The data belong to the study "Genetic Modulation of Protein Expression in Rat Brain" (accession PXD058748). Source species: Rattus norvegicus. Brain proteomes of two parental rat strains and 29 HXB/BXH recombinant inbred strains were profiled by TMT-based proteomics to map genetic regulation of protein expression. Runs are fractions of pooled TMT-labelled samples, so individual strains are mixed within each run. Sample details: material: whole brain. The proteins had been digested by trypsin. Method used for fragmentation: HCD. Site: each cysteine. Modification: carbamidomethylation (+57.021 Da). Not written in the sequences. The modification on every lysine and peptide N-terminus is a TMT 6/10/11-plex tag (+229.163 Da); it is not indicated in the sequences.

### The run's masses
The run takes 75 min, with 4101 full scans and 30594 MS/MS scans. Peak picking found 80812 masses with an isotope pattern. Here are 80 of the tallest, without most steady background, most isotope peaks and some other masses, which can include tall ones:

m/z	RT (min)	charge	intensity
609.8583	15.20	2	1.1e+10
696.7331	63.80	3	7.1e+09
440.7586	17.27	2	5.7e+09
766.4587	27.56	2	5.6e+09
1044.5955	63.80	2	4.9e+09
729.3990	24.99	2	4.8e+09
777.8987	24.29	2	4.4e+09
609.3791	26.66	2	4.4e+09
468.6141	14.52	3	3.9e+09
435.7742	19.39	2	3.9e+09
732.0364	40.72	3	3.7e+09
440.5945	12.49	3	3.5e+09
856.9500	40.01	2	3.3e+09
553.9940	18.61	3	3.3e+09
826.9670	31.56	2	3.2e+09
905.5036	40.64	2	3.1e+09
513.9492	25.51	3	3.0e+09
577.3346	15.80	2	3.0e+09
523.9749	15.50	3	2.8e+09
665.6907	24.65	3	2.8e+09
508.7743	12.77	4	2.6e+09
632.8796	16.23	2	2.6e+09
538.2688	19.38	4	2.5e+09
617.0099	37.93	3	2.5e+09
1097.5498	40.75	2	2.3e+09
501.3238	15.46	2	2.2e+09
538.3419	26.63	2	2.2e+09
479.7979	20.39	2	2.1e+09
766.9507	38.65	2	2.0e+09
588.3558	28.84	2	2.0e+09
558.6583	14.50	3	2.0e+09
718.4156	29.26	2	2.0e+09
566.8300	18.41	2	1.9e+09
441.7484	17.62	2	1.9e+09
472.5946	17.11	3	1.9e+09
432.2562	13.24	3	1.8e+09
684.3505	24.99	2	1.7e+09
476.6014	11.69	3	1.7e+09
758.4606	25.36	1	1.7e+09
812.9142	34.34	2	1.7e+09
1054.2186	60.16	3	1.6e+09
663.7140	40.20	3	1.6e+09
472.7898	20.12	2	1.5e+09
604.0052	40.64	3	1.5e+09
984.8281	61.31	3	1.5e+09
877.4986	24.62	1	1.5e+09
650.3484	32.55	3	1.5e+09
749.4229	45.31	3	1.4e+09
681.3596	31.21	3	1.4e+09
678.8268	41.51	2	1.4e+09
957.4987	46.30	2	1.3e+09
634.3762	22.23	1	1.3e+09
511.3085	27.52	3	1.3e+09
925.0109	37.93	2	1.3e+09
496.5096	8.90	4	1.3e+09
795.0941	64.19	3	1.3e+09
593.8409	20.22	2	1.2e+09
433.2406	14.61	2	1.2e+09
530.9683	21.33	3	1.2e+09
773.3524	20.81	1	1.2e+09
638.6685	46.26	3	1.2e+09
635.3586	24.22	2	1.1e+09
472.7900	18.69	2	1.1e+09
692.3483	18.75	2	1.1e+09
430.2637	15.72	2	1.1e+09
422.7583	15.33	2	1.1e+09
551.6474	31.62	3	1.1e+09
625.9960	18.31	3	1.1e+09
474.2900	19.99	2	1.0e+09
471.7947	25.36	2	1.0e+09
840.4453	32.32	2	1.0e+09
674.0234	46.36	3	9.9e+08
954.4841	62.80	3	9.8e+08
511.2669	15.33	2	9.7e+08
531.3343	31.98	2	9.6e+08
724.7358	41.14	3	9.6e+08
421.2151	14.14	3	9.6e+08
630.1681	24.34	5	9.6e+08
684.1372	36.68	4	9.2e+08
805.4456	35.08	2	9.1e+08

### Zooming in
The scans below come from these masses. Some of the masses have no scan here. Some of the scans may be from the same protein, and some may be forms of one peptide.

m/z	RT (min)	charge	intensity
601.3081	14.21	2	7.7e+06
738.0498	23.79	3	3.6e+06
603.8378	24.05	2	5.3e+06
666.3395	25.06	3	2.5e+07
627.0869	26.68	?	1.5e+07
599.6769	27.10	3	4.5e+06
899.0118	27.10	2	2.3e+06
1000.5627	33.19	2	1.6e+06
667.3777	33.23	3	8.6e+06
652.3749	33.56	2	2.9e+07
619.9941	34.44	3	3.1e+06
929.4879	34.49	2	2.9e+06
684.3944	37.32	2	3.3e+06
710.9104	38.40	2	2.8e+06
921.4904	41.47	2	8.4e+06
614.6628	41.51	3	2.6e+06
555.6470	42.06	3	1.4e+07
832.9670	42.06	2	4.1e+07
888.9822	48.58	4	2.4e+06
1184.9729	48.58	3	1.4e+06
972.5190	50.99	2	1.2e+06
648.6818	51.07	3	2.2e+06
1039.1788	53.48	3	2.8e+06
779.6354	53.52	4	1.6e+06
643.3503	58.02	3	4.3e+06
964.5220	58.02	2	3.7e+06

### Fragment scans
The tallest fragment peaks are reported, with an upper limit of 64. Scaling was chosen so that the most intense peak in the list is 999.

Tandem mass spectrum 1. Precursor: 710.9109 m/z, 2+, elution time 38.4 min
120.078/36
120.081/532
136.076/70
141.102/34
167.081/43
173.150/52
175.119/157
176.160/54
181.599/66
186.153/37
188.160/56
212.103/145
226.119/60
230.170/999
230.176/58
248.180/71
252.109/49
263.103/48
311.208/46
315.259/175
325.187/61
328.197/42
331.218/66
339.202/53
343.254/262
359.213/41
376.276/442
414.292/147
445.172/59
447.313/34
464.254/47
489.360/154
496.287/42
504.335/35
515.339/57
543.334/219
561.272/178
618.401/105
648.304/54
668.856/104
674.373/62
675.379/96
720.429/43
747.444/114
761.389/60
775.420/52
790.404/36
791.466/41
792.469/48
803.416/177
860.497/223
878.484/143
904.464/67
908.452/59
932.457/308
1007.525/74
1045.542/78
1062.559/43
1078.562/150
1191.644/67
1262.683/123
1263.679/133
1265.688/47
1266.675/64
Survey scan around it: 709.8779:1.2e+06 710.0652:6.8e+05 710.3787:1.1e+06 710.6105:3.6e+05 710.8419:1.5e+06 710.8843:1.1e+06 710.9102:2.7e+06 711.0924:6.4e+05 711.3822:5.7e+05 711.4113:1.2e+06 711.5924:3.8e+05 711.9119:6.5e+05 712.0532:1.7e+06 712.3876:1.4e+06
Putative IDs: {"LAEMEEIK": 0.99}
Fragment matches: 230.170 [intact tag], 315.259 [a1], 343.254 [b1], 376.276 [y1], 414.292 [b2], 489.360 [y2], 515.339 [a3], 543.334 [b3], 618.401 [y3], 674.373 [b4], 747.444 [y4], 775.420 [a5], 803.416 [b5], 878.484 [y5], 904.464 [a6], 932.457 [b6], 1007.525 [y6], 1045.542 [b7], 1078.562 [y7]

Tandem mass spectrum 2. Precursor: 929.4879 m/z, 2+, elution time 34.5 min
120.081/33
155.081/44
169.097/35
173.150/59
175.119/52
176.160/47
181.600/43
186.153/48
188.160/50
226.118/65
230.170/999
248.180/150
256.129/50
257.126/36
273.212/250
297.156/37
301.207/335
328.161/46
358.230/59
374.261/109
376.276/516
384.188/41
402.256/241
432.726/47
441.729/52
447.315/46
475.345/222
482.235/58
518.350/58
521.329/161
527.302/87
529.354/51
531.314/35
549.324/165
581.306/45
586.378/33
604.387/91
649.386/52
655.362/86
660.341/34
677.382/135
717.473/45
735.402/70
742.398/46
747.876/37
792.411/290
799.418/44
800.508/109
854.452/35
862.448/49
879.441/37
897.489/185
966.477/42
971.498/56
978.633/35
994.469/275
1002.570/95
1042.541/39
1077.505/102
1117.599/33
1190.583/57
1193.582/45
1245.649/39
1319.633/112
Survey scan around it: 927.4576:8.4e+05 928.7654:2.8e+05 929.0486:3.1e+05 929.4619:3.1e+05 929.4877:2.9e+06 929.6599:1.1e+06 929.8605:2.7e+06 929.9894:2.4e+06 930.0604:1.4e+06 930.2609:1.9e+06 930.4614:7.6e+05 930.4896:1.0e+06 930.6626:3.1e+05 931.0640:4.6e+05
Putative IDs: {"ATFQDSDM[Oxidation]LEVK": 0.99}
Fragment matches: 120.081 [imm F], 230.170 [intact tag], 273.212 [a1], 301.207 [b1], 374.261 [a2], 376.276 [y1], 402.256 [b2], 475.345 [y2], 521.329 [a3], 531.314 [b3-H2O], 549.324 [b3], 586.378 [y3-H2O], 604.387 [y3], 649.386 [a4], 677.382 [b4], 717.473 [y4], 792.411 [b5], 800.508 [y5-CH4SO], 879.441 [b6], 897.489 [p-CH4SO++], 966.477 [a7], 994.469 [b7], 1002.570 [y7-CH4SO], 1077.505 [b8-CH4SO], 1117.599 [y8-CH4SO], 1190.583 [b9-CH4SO], 1245.649 [y9-CH4SO], 1319.633 [b10-CH4SO]

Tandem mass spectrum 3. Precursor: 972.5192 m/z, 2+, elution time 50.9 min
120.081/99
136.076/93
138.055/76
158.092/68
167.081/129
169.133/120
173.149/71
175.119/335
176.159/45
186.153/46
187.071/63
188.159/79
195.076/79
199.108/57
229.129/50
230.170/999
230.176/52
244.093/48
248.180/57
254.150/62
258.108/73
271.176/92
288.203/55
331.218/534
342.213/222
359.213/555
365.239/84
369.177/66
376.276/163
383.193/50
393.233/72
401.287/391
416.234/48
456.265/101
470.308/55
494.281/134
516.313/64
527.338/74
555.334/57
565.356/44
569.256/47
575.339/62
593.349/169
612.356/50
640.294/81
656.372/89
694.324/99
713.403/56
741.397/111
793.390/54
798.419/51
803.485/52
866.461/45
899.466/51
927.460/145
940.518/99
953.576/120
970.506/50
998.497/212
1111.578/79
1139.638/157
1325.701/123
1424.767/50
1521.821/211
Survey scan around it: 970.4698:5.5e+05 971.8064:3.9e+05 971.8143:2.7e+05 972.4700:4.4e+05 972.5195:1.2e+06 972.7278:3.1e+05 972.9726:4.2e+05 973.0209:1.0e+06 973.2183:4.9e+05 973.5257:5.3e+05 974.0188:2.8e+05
Putative IDs: {"EPVGEGEALLGM[Oxidation]DLLR": 0.99}
Fragment matches: 158.092 [y1-NH3], 175.119 [y1], 230.170 [intact tag], 244.093 [int GEG], 254.150 [int PVG], 258.108 [int GEA], 271.176 [y2-NH3], 288.203 [y2], 331.218 [a1], 359.213 [b1], 383.193 [int PVGE], 401.287 [y3], 456.265 [b2], 516.313 [y4], 527.338 [a3], 555.334 [b3], 569.256 [int PVGEGE], 612.356 [b4], 656.372 [y6-CH4SO], 713.403 [a5], 741.397 [b5], 798.419 [b6], 899.466 [a7], 927.460 [b7], 940.518 [p-CH4SO++], 953.576 [y9-CH4SO], 970.506 [a8], 998.497 [b8], 1111.578 [b9], 1139.638 [y11-CH4SO], 1325.701 [y13-CH4SO], 1424.767 [y14-CH4SO], 1521.821 [y15-CH4SO]

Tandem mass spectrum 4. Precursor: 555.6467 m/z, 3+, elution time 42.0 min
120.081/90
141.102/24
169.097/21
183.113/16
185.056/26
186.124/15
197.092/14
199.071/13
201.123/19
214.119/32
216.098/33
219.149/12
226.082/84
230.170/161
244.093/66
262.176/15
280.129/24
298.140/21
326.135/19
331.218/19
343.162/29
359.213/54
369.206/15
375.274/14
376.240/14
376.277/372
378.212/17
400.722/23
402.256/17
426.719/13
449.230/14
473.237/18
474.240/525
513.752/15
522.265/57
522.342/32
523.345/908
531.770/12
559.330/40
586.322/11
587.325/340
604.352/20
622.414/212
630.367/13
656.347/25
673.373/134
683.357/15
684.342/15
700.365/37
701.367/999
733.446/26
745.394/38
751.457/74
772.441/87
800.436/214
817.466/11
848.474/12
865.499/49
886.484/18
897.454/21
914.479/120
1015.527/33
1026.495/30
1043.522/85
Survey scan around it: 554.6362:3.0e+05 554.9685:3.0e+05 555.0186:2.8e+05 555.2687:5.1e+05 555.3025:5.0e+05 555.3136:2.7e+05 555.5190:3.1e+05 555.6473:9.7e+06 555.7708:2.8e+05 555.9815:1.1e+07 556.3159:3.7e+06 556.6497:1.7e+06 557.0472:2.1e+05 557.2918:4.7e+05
Putative IDs: {"EDLNVNEVFK": 0.99}
Fragment matches: 120.081 [imm F], 186.124 [int NV-CO], 214.119 [int NV], 216.098 [int NE-CO], 226.082 [int NE-H2O], 230.170 [intact tag], 244.093 [int NE], 262.176 [y2++], 331.218 [a1], 343.162 [int DLN], 359.213 [b1], 376.277 [y1], 474.240 [b2], 523.345 [y2], 559.330 [a3], 587.325 [b3], 622.414 [y3], 673.373 [a4], 683.357 [b4-H2O], 684.342 [b4-NH3], 701.367 [b4], 733.446 [y4-H2O], 751.457 [y4], 772.441 [a5], 800.436 [b5], 848.474 [y5-NH3], 865.499 [y5], 886.484 [a6], 897.454 [b6-NH3], 914.479 [b6], 1015.527 [a7], 1026.495 [b7-NH3], 1043.522 [b7]

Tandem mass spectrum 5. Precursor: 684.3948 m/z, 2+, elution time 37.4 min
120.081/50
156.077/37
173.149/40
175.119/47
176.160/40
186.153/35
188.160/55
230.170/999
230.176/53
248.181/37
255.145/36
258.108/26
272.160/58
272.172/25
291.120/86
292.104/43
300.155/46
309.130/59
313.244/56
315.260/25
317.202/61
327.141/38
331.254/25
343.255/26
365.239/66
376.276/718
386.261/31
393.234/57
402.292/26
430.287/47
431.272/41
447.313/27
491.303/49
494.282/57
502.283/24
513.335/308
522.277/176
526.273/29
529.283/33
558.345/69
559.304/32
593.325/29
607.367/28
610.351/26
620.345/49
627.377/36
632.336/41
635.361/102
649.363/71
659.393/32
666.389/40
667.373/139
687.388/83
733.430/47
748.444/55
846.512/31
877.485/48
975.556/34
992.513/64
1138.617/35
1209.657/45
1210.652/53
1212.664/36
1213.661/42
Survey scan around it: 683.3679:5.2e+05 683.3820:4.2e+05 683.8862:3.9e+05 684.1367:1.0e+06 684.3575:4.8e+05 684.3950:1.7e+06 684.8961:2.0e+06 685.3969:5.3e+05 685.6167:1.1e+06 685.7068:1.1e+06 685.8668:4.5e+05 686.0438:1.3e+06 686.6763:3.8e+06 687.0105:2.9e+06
Putative IDs: {"YELLEDK": 0.50, "YELIEDK": 0.50}
Fragment matches (top candidate): 230.170 [intact tag], 365.239 [a1], 376.276 [y1], 393.234 [b1], 491.303 [y2], 494.282 [a2], 522.277 [b2], 607.367 [a3], 620.345 [y3], 635.361 [b3], 733.430 [y4], 748.444 [b4], 846.512 [y5], 877.485 [b5], 975.556 [y6], 992.513 [b6]

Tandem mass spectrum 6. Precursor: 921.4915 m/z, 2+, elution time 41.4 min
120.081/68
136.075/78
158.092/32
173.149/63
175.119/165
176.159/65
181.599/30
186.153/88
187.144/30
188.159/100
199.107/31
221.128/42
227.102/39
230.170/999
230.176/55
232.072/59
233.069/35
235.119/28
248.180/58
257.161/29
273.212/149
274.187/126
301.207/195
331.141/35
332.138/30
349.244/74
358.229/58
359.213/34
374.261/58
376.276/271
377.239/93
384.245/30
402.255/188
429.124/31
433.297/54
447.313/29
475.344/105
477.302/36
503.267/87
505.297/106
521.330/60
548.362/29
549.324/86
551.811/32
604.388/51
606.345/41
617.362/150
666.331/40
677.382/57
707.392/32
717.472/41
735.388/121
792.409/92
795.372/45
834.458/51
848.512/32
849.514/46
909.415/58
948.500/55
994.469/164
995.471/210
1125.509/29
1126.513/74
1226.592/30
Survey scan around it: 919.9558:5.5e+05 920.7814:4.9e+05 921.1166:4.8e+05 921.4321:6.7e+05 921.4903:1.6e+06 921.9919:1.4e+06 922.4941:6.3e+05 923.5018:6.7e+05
Against scan 2, this peptide measures about 15.99 Da lighter. Recurring here: that scan's b3, b4, b5, b7, y1, y2, y3 and y4.
Putative IDs: {"ATFQDSDMLEVK": 0.99}
Fragment matches: 120.081 [imm F], 230.170 [intact tag], 273.212 [a1], 301.207 [b1], 374.261 [a2], 376.276 [y1], 384.245 [b2-H2O], 402.255 [b2], 475.344 [y2], 521.330 [a3], 549.324 [b3], 604.388 [y3], 677.382 [b4], 717.472 [y4], 792.409 [b5], 848.512 [y5], 994.469 [b7], 1125.509 [b8]

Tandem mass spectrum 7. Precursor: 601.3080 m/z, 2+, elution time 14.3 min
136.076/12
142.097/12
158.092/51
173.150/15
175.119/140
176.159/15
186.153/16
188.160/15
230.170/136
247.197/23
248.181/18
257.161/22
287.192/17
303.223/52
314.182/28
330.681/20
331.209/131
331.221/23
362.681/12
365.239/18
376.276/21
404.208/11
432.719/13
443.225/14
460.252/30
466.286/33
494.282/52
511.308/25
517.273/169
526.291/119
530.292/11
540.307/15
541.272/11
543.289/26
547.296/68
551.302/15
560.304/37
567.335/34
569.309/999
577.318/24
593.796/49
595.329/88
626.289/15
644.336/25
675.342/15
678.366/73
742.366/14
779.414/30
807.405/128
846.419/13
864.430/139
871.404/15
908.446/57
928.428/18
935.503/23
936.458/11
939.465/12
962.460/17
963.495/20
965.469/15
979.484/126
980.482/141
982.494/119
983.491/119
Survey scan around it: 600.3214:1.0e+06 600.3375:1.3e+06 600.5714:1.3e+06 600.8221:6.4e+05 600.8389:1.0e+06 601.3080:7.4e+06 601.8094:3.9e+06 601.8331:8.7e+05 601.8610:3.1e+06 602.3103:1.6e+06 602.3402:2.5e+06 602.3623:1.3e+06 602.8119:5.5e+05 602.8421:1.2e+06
Putative IDs: {"TYTM[Oxidation]EGVR": 0.99}
Fragment matches: 136.076 [imm Y], 158.092 [y1-NH3], 175.119 [y1], 230.170 [intact tag], 257.161 [y2-NH3], 303.223 [a1], 314.182 [y3-NH3], 331.209 [y3], 331.221 [b1], 443.225 [y4-NH3], 460.252 [y4], 466.286 [a2], 494.282 [b2], 543.289 [y5-CH4SO], 567.335 [a3], 569.309 [p-CH4SO++], 577.318 [b3-H2O], 595.329 [b3], 644.336 [y6-CH4SO], 678.366 [b4-CH4SO], 742.366 [b4], 807.405 [y7-CH4SO], 864.430 [b6-CH4SO], 871.404 [b5], 928.428 [b6], 963.495 [b7-CH4SO]

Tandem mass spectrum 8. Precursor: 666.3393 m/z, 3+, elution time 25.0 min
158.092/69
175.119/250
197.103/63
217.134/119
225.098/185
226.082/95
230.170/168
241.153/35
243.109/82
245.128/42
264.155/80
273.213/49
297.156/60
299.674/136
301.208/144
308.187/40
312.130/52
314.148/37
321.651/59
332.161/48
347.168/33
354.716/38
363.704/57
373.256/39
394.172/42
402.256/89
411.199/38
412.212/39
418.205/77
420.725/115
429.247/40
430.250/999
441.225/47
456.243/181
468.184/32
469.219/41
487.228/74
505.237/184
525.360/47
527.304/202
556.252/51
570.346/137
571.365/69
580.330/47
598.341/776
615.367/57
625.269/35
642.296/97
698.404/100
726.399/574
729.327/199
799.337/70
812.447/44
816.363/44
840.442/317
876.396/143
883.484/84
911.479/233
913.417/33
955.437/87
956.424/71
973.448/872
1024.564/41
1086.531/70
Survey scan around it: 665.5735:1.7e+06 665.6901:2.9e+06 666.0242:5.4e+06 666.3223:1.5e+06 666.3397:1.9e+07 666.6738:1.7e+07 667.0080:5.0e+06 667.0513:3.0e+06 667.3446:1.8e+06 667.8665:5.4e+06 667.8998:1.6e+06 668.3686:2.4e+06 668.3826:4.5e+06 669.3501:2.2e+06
Putative IDs: {"AEPAQNALPFSHSAGDR": 0.99}
Fragment matches: 158.092 [y1-NH3], 175.119 [y1], 197.103 [int SH-CO], 217.134 [int PF-CO], 225.098 [int SH], 230.170 [intact tag], 243.109 [int QN], 245.128 [int PF], 273.213 [a1], 297.156 [int PAQ], 301.208 [b1], 312.130 [int SHS], 314.148 [int AQN], 321.651 [y6++], 332.161 [int PFS], 347.168 [y3], 402.256 [a2], 411.199 [int PAQN], 418.205 [y4], 429.247 [int ALPF], 430.250 [b2], 469.219 [int PFSH], 487.228 [y9++], 505.237 [y5], 527.304 [b3], 556.252 [int PFSHS], 570.346 [a4], 580.330 [b4-H2O], 598.341 [b4], 625.269 [y6-NH3], 642.296 [y6], 698.404 [a5], 726.399 [b5], 729.327 [y7], 812.447 [a6], 840.442 [b6], 876.396 [y8], 883.484 [a7], 911.479 [b7], 955.437 [y9-H2O], 956.424 [y9-NH3], 973.448 [y9], 1024.564 [b8], 1086.531 [y10]

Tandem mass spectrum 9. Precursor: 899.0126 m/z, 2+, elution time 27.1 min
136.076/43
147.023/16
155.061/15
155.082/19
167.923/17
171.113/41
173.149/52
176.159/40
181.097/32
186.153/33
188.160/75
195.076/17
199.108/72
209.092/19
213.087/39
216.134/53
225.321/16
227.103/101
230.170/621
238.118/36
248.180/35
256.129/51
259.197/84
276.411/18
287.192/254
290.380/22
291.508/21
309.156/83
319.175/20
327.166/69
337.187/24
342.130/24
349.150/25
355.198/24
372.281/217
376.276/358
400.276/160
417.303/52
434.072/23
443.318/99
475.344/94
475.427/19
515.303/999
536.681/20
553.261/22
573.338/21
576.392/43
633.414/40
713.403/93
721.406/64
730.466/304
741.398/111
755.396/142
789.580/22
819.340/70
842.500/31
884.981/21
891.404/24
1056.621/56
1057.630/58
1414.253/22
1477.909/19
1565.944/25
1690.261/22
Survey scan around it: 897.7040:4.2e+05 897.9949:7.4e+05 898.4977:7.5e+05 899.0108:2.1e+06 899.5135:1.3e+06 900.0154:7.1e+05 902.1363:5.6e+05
Putative IDs: {"GLDPEPTQPGTVK": 0.99}
Fragment matches: 155.082 [int PG], 171.113 [int PT-CO], 181.097 [int PT-H2O], 199.108 [int PT], 209.092 [int PE-H2O], 213.087 [int DP], 227.103 [int PE], 230.170 [intact tag], 238.118 [int PGT-H2O], 256.129 [int PGT], 259.197 [a1], 287.192 [b1], 309.156 [int PTQ-H2O], 327.166 [int PTQ], 342.130 [int DPE], 355.198 [int PGTV], 372.281 [a2], 376.276 [y1], 400.276 [b2], 475.344 [y2], 515.303 [b3], 553.261 [int PEPTQ], 576.392 [y3], 633.414 [y4], 713.403 [a5], 730.466 [y5], 741.398 [b5], 1056.621 [y8], 1057.630 [y8 M+1]

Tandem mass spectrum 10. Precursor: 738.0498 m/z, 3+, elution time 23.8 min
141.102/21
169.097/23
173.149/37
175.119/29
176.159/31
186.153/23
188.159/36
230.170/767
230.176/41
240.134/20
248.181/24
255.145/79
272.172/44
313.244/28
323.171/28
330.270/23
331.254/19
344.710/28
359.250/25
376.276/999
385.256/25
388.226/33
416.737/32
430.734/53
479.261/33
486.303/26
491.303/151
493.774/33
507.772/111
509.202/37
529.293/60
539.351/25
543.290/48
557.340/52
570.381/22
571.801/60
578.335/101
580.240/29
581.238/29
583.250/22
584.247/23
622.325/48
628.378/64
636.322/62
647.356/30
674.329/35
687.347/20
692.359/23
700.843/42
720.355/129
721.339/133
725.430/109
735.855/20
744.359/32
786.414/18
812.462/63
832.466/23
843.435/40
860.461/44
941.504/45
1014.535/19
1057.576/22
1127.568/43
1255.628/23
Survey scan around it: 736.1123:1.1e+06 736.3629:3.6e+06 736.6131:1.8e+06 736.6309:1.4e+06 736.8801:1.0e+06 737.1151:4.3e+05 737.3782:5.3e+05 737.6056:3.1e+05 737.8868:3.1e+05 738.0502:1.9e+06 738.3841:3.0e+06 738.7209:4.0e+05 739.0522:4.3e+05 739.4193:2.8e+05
Putative IDs: {"RGLCSGPGAGEESPAATLPR": 0.99}
Fragment matches: 175.119 [y1], 230.170 [intact tag], 240.134 [int PAA], 255.145 [y2-NH3], 272.172 [y2], 385.256 [y3], 430.734 [b6++], 479.261 [b7++], 486.303 [y4], 507.772 [b8++], 539.351 [b3-NH3], 543.290 [b9++], 557.340 [y5], 571.801 [b10++], 628.378 [y6], 636.322 [b11++], 700.843 [b12++], 725.430 [y7], 744.359 [b13++], 786.414 [b5-NH3], 812.462 [y8], 832.466 [a6], 843.435 [b6-NH3], 860.461 [b6], 941.504 [y9], 1014.535 [b8], 1127.568 [y11], 1255.628 [y13]

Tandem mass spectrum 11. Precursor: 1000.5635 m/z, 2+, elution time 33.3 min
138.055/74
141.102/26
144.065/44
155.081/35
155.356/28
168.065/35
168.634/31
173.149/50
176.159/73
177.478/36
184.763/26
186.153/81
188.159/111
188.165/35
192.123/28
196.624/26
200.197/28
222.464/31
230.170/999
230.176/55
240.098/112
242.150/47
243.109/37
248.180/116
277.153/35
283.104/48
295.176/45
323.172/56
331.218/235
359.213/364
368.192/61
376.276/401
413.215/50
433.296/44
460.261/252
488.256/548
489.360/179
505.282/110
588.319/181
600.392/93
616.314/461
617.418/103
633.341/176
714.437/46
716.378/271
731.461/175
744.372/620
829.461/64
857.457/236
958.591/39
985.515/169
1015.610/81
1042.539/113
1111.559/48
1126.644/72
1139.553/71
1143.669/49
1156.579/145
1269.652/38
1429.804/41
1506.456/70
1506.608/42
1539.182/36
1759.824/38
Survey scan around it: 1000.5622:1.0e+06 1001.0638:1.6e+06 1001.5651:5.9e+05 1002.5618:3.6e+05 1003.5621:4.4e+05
Putative IDs: {"EEQQLQGNINQLK": 0.99}
Fragment matches: 230.170 [intact tag], 242.150 [int QL], 243.109 [int NQ], 331.218 [a1], 359.213 [b1], 376.276 [y1], 413.215 [int LQGN], 460.261 [a2], 488.256 [b2], 489.360 [y2], 588.319 [a3], 600.392 [y3-NH3], 616.314 [b3], 617.418 [y3], 714.437 [y4-NH3], 716.378 [a4], 731.461 [y4], 744.372 [b4], 829.461 [a5], 857.457 [b5], 958.591 [y6], 985.515 [b6], 1015.610 [y7], 1042.539 [b7], 1126.644 [y8-NH3], 1139.553 [b8-NH3], 1143.669 [y8], 1156.579 [b8], 1269.652 [b9]

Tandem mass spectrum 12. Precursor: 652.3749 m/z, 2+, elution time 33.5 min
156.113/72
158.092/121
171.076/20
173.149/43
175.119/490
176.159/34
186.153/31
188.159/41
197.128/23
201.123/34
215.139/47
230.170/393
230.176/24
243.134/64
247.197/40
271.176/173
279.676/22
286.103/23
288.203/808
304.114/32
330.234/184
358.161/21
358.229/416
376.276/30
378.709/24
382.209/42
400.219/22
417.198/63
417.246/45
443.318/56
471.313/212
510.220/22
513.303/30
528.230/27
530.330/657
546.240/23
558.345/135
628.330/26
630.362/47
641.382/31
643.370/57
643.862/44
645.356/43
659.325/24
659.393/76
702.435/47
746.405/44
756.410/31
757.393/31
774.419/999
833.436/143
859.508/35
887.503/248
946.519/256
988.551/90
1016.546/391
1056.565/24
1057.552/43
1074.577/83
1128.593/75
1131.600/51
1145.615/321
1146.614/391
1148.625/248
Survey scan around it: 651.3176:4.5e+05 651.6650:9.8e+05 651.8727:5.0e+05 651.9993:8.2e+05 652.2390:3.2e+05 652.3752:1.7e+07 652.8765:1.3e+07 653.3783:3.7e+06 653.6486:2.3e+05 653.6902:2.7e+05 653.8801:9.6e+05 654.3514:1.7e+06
Putative IDs: {"QLSTDLELR": 0.99}
Fragment matches: 158.092 [y1-NH3], 175.119 [y1], 201.123 [int LS], 215.139 [int LE-CO], 230.170 [intact tag], 243.134 [int LE], 271.176 [y2-NH3], 286.103 [int STD-H2O], 288.203 [y2], 304.114 [int STD], 330.234 [a1], 358.161 [int DLE], 358.229 [b1], 400.219 [y3-NH3], 417.198 [int LSTD], 417.246 [y3], 443.318 [a2], 471.313 [b2], 513.303 [y4-NH3], 530.330 [y4], 558.345 [b3], 628.330 [y5-NH3], 641.382 [b4-H2O], 643.370 [p-H2O++], 643.862 [p-NH3++], 645.356 [y5], 659.393 [b4], 746.405 [y6], 756.410 [b5-H2O], 757.393 [b5-NH3], 774.419 [b5], 833.436 [y7], 859.508 [a6], 887.503 [b6], 946.519 [y8], 988.551 [a7], 1016.546 [b7]

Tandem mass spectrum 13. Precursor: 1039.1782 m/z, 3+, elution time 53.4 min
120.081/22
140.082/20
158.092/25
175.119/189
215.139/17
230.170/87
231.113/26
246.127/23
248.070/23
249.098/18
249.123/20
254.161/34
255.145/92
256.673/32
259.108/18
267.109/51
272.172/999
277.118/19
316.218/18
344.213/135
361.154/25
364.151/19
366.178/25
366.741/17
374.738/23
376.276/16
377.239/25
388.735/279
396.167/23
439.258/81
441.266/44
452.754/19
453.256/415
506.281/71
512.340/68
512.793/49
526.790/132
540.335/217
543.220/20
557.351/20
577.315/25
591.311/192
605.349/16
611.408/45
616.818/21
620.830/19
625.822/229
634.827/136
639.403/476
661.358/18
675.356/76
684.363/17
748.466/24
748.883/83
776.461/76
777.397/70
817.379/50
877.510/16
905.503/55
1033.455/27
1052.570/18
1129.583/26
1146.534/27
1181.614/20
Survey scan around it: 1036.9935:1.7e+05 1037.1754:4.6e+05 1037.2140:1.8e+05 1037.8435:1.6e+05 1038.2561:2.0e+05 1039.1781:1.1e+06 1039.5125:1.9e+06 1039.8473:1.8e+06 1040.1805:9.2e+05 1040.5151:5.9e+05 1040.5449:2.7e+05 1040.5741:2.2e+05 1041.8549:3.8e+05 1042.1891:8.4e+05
Putative IDs: {"NPVVHEFESVELSCIITDSQTNDPR": 0.99}
Fragment matches: 120.081 [imm F], 158.092 [y1-NH3], 175.119 [y1], 215.139 [int IT], 230.170 [intact tag], 248.070 [int SC], 249.098 [int HE-H2O], 249.123 [int EF-CO], 254.161 [y2-H2O], 255.145 [y2-NH3], 259.108 [int EF-H2O], 267.109 [int HE], 272.172 [y2], 277.118 [int EF], 316.218 [a1], 344.213 [b1], 361.154 [int LSC], 364.151 [int FES], 366.178 [int VHE], 388.735 [b5++], 441.266 [b2], 453.256 [b6++], 512.340 [a3], 526.790 [b7++], 540.335 [b3], 543.220 [int HEFE], 591.311 [b8++], 611.408 [a4], 625.822 [b9-H2O++], 634.827 [b9++], 639.403 [b4], 675.356 [b10-H2O++], 684.363 [b10++], 748.466 [a5], 748.883 [b11++], 776.461 [b5], 817.379 [y7], 877.510 [a6], 905.503 [b6], 1033.455 [y9], 1052.570 [b7], 1146.534 [y10], 1181.614 [b8]

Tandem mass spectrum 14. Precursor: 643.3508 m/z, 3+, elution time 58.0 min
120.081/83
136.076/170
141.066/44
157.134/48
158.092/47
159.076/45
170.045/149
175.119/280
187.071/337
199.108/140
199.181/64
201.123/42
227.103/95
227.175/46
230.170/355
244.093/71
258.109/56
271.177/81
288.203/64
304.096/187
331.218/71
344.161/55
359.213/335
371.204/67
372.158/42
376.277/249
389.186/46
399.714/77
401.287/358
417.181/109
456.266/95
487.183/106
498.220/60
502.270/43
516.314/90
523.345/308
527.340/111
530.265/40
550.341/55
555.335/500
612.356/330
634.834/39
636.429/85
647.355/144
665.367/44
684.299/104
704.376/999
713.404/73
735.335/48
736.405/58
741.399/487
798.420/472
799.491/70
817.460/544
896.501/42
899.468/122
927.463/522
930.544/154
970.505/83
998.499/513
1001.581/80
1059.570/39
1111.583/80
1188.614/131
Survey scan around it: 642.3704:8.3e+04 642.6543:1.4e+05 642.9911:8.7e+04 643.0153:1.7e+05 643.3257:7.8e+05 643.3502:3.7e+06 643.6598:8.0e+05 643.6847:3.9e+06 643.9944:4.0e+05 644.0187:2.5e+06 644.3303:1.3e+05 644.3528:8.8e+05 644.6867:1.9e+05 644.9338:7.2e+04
Relative to scan 3, this peptide measures about 15.99 Da lighter. The peaks in common include scan 3's b6, b7, b8, b9, y1, y2, y3 and y4.
Putative IDs: {"EPVGEGEALLGMDLLR": 0.99}
Fragment matches: 158.092 [y1-NH3], 159.076 [int GE-CO], 175.119 [y1], 187.071 [int GE], 199.181 [int LL-CO], 227.175 [int LL], 230.170 [intact tag], 244.093 [int GEG], 258.109 [int GEA], 271.177 [y2-NH3], 288.203 [y2], 304.096 [int GMD], 331.218 [a1], 359.213 [b1], 401.287 [y3], 417.181 [int LGMD], 456.266 [b2], 516.314 [y4], 527.340 [a3], 555.335 [b3], 612.356 [b4], 647.355 [y5], 704.376 [y6], 713.404 [a5], 741.399 [b5], 798.420 [b6], 817.460 [y7], 899.468 [a7], 927.463 [b7], 930.544 [y8], 970.505 [a8], 998.499 [b8], 1001.581 [y9], 1111.583 [b9]

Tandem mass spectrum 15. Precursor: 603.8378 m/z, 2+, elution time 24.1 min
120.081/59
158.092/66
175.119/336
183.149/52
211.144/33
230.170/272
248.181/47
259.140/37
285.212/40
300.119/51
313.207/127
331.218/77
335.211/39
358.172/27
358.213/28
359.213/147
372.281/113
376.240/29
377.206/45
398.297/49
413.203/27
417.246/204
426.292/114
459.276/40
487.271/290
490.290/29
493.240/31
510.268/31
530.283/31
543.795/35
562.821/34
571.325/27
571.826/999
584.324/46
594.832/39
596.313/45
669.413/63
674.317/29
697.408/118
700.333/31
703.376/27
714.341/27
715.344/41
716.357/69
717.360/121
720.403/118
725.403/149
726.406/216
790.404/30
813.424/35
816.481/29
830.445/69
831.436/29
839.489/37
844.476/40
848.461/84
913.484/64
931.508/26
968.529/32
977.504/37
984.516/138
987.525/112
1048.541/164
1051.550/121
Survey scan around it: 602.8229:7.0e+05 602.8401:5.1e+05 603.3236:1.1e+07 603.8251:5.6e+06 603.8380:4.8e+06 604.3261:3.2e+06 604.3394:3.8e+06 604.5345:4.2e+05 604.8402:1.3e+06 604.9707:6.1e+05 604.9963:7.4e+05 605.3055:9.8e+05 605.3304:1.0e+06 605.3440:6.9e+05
Putative IDs: {"EQPIFSTR": 0.99}
Fragment matches: 120.081 [imm F], 158.092 [y1-NH3], 175.119 [y1], 230.170 [intact tag], 259.140 [y2-NH3], 331.218 [a1], 358.213 [int PIF], 359.213 [b1], 459.276 [a2], 487.271 [b2], 493.240 [y4-NH3], 510.268 [y4], 584.324 [b3], 594.832 [p-H2O++], 669.413 [a4], 697.408 [b4], 703.376 [y6-NH3], 720.403 [y6], 816.481 [a5], 830.445 [y7-H2O], 831.436 [y7-NH3], 844.476 [b5], 848.461 [y7], 931.508 [b6]

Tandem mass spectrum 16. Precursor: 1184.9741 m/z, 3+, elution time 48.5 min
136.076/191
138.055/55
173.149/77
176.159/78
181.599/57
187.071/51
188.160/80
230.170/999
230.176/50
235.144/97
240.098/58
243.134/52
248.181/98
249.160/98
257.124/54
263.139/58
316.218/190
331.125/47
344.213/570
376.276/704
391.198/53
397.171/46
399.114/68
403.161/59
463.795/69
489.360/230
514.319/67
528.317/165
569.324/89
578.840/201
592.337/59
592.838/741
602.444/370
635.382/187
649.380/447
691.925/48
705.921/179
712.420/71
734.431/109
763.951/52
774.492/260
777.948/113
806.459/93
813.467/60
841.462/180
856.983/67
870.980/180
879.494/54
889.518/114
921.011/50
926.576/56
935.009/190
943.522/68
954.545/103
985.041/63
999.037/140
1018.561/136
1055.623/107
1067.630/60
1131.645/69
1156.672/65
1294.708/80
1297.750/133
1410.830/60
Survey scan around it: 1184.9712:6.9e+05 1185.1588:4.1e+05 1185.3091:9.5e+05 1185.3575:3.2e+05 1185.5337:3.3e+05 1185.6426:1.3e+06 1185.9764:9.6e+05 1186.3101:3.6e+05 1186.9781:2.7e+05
Putative IDs: {"NPQKEEIIGSGEQQYVYIEDGDLIK": 0.99}
Fragment matches: 136.076 [imm Y], 187.071 [int GE], 230.170 [intact tag], 235.144 [int YV-CO], 243.134 [int EI], 257.124 [int QQ], 263.139 [int YV], 316.218 [a1], 331.125 [int GSGE], 344.213 [b1], 376.276 [y1], 391.198 [int QYV], 463.795 [b4++], 489.360 [y2], 528.317 [b5++], 569.324 [b3], 592.838 [b6++], 602.444 [y3], 649.380 [b7++], 705.921 [b8++], 712.420 [int PQKE], 734.431 [b9++], 774.492 [y5], 777.948 [b10++], 806.459 [b11++], 841.462 [int PQKEE], 870.980 [b12++], 889.518 [y6], 926.576 [b4], 935.009 [b13++], 954.545 [int PQKEEI], 999.037 [b14++], 1018.561 [y7], 1055.623 [b5], 1131.645 [y8], 1294.708 [y9], 1297.750 [b7], 1410.830 [b8]

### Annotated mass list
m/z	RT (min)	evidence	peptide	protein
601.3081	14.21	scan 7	TYTM[Oxidation]EGVR	Kif3b
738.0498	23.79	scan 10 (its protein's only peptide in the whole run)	RGLCSGPGAGEESPAATLPR	Pgrmc2 (rests on one peptide)
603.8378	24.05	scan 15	EQPIFSTR	Homer1 (or a close relative)
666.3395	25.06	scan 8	AEPAQNALPFSHSAGDR	Homer1
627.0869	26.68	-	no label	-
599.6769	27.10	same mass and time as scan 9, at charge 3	GLDPEPTQPGTVK	Ncam1
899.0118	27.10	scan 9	GLDPEPTQPGTVK	Ncam1
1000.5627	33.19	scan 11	EEQQLQGNINQLK	Eea1
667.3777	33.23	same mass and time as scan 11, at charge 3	EEQQLQGNINQLK	Eea1
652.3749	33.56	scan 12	QLSTDLELR	Eea1
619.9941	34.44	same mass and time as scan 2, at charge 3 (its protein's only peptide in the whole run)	ATFQDSDM[Oxidation]LEVK	Dhodh (rests on one peptide)
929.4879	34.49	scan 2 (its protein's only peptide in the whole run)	ATFQDSDM[Oxidation]LEVK	Dhodh (rests on one peptide)
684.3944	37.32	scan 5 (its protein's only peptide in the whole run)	YELLEDK (I or L uncertain)	Trpc3 (rests on one peptide)
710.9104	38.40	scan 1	LAEMEEIK	Eea1
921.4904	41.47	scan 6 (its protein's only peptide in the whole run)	ATFQDSDMLEVK	Dhodh (rests on one peptide)
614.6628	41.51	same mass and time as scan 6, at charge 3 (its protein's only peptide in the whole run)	ATFQDSDMLEVK	Dhodh (rests on one peptide)
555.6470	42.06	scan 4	EDLNVNEVFK	Rab23
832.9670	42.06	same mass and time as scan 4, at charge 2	EDLNVNEVFK	Rab23
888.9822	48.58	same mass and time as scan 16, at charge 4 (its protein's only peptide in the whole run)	NPQKEEIIGSGEQQYVYIEDGDLIK	Lactb2 (rests on one peptide)
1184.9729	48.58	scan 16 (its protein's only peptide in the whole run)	NPQKEEIIGSGEQQYVYIEDGDLIK	Lactb2 (rests on one peptide)
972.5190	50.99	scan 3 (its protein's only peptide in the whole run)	EPVGEGEALLGM[Oxidation]DLLR	Scrn2 (rests on one peptide)
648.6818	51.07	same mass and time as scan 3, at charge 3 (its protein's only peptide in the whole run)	EPVGEGEALLGM[Oxidation]DLLR	Scrn2 (rests on one peptide)
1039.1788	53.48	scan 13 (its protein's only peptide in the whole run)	NPVVHEFESVELSCIITDSQTNDPR	Jam3 (rests on one peptide)
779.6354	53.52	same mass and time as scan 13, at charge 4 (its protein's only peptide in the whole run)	NPVVHEFESVELSCIITDSQTNDPR	Jam3 (rests on one peptide)
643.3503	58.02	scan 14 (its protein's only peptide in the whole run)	EPVGEGEALLGMDLLR	Scrn2 (rests on one peptide)
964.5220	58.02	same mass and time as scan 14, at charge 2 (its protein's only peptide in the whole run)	EPVGEGEALLGMDLLR	Scrn2 (rests on one peptide)

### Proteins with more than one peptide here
- Scans 1, 11 and 12: 3 peptides of Early endosome antigen 1 (Eea1, A0A8I6AIN6). These scans cover residues 905-913, 1100-1112 and 1273-1280 of its 1558 residues.
- Scans 8 and 15: 2 peptides of Homer protein homolog 1 (Homer1, Q9Z214). These scans cover residues 3-10 and 164-180 of its 366 residues. 1 of the peptides could also come from a close relative.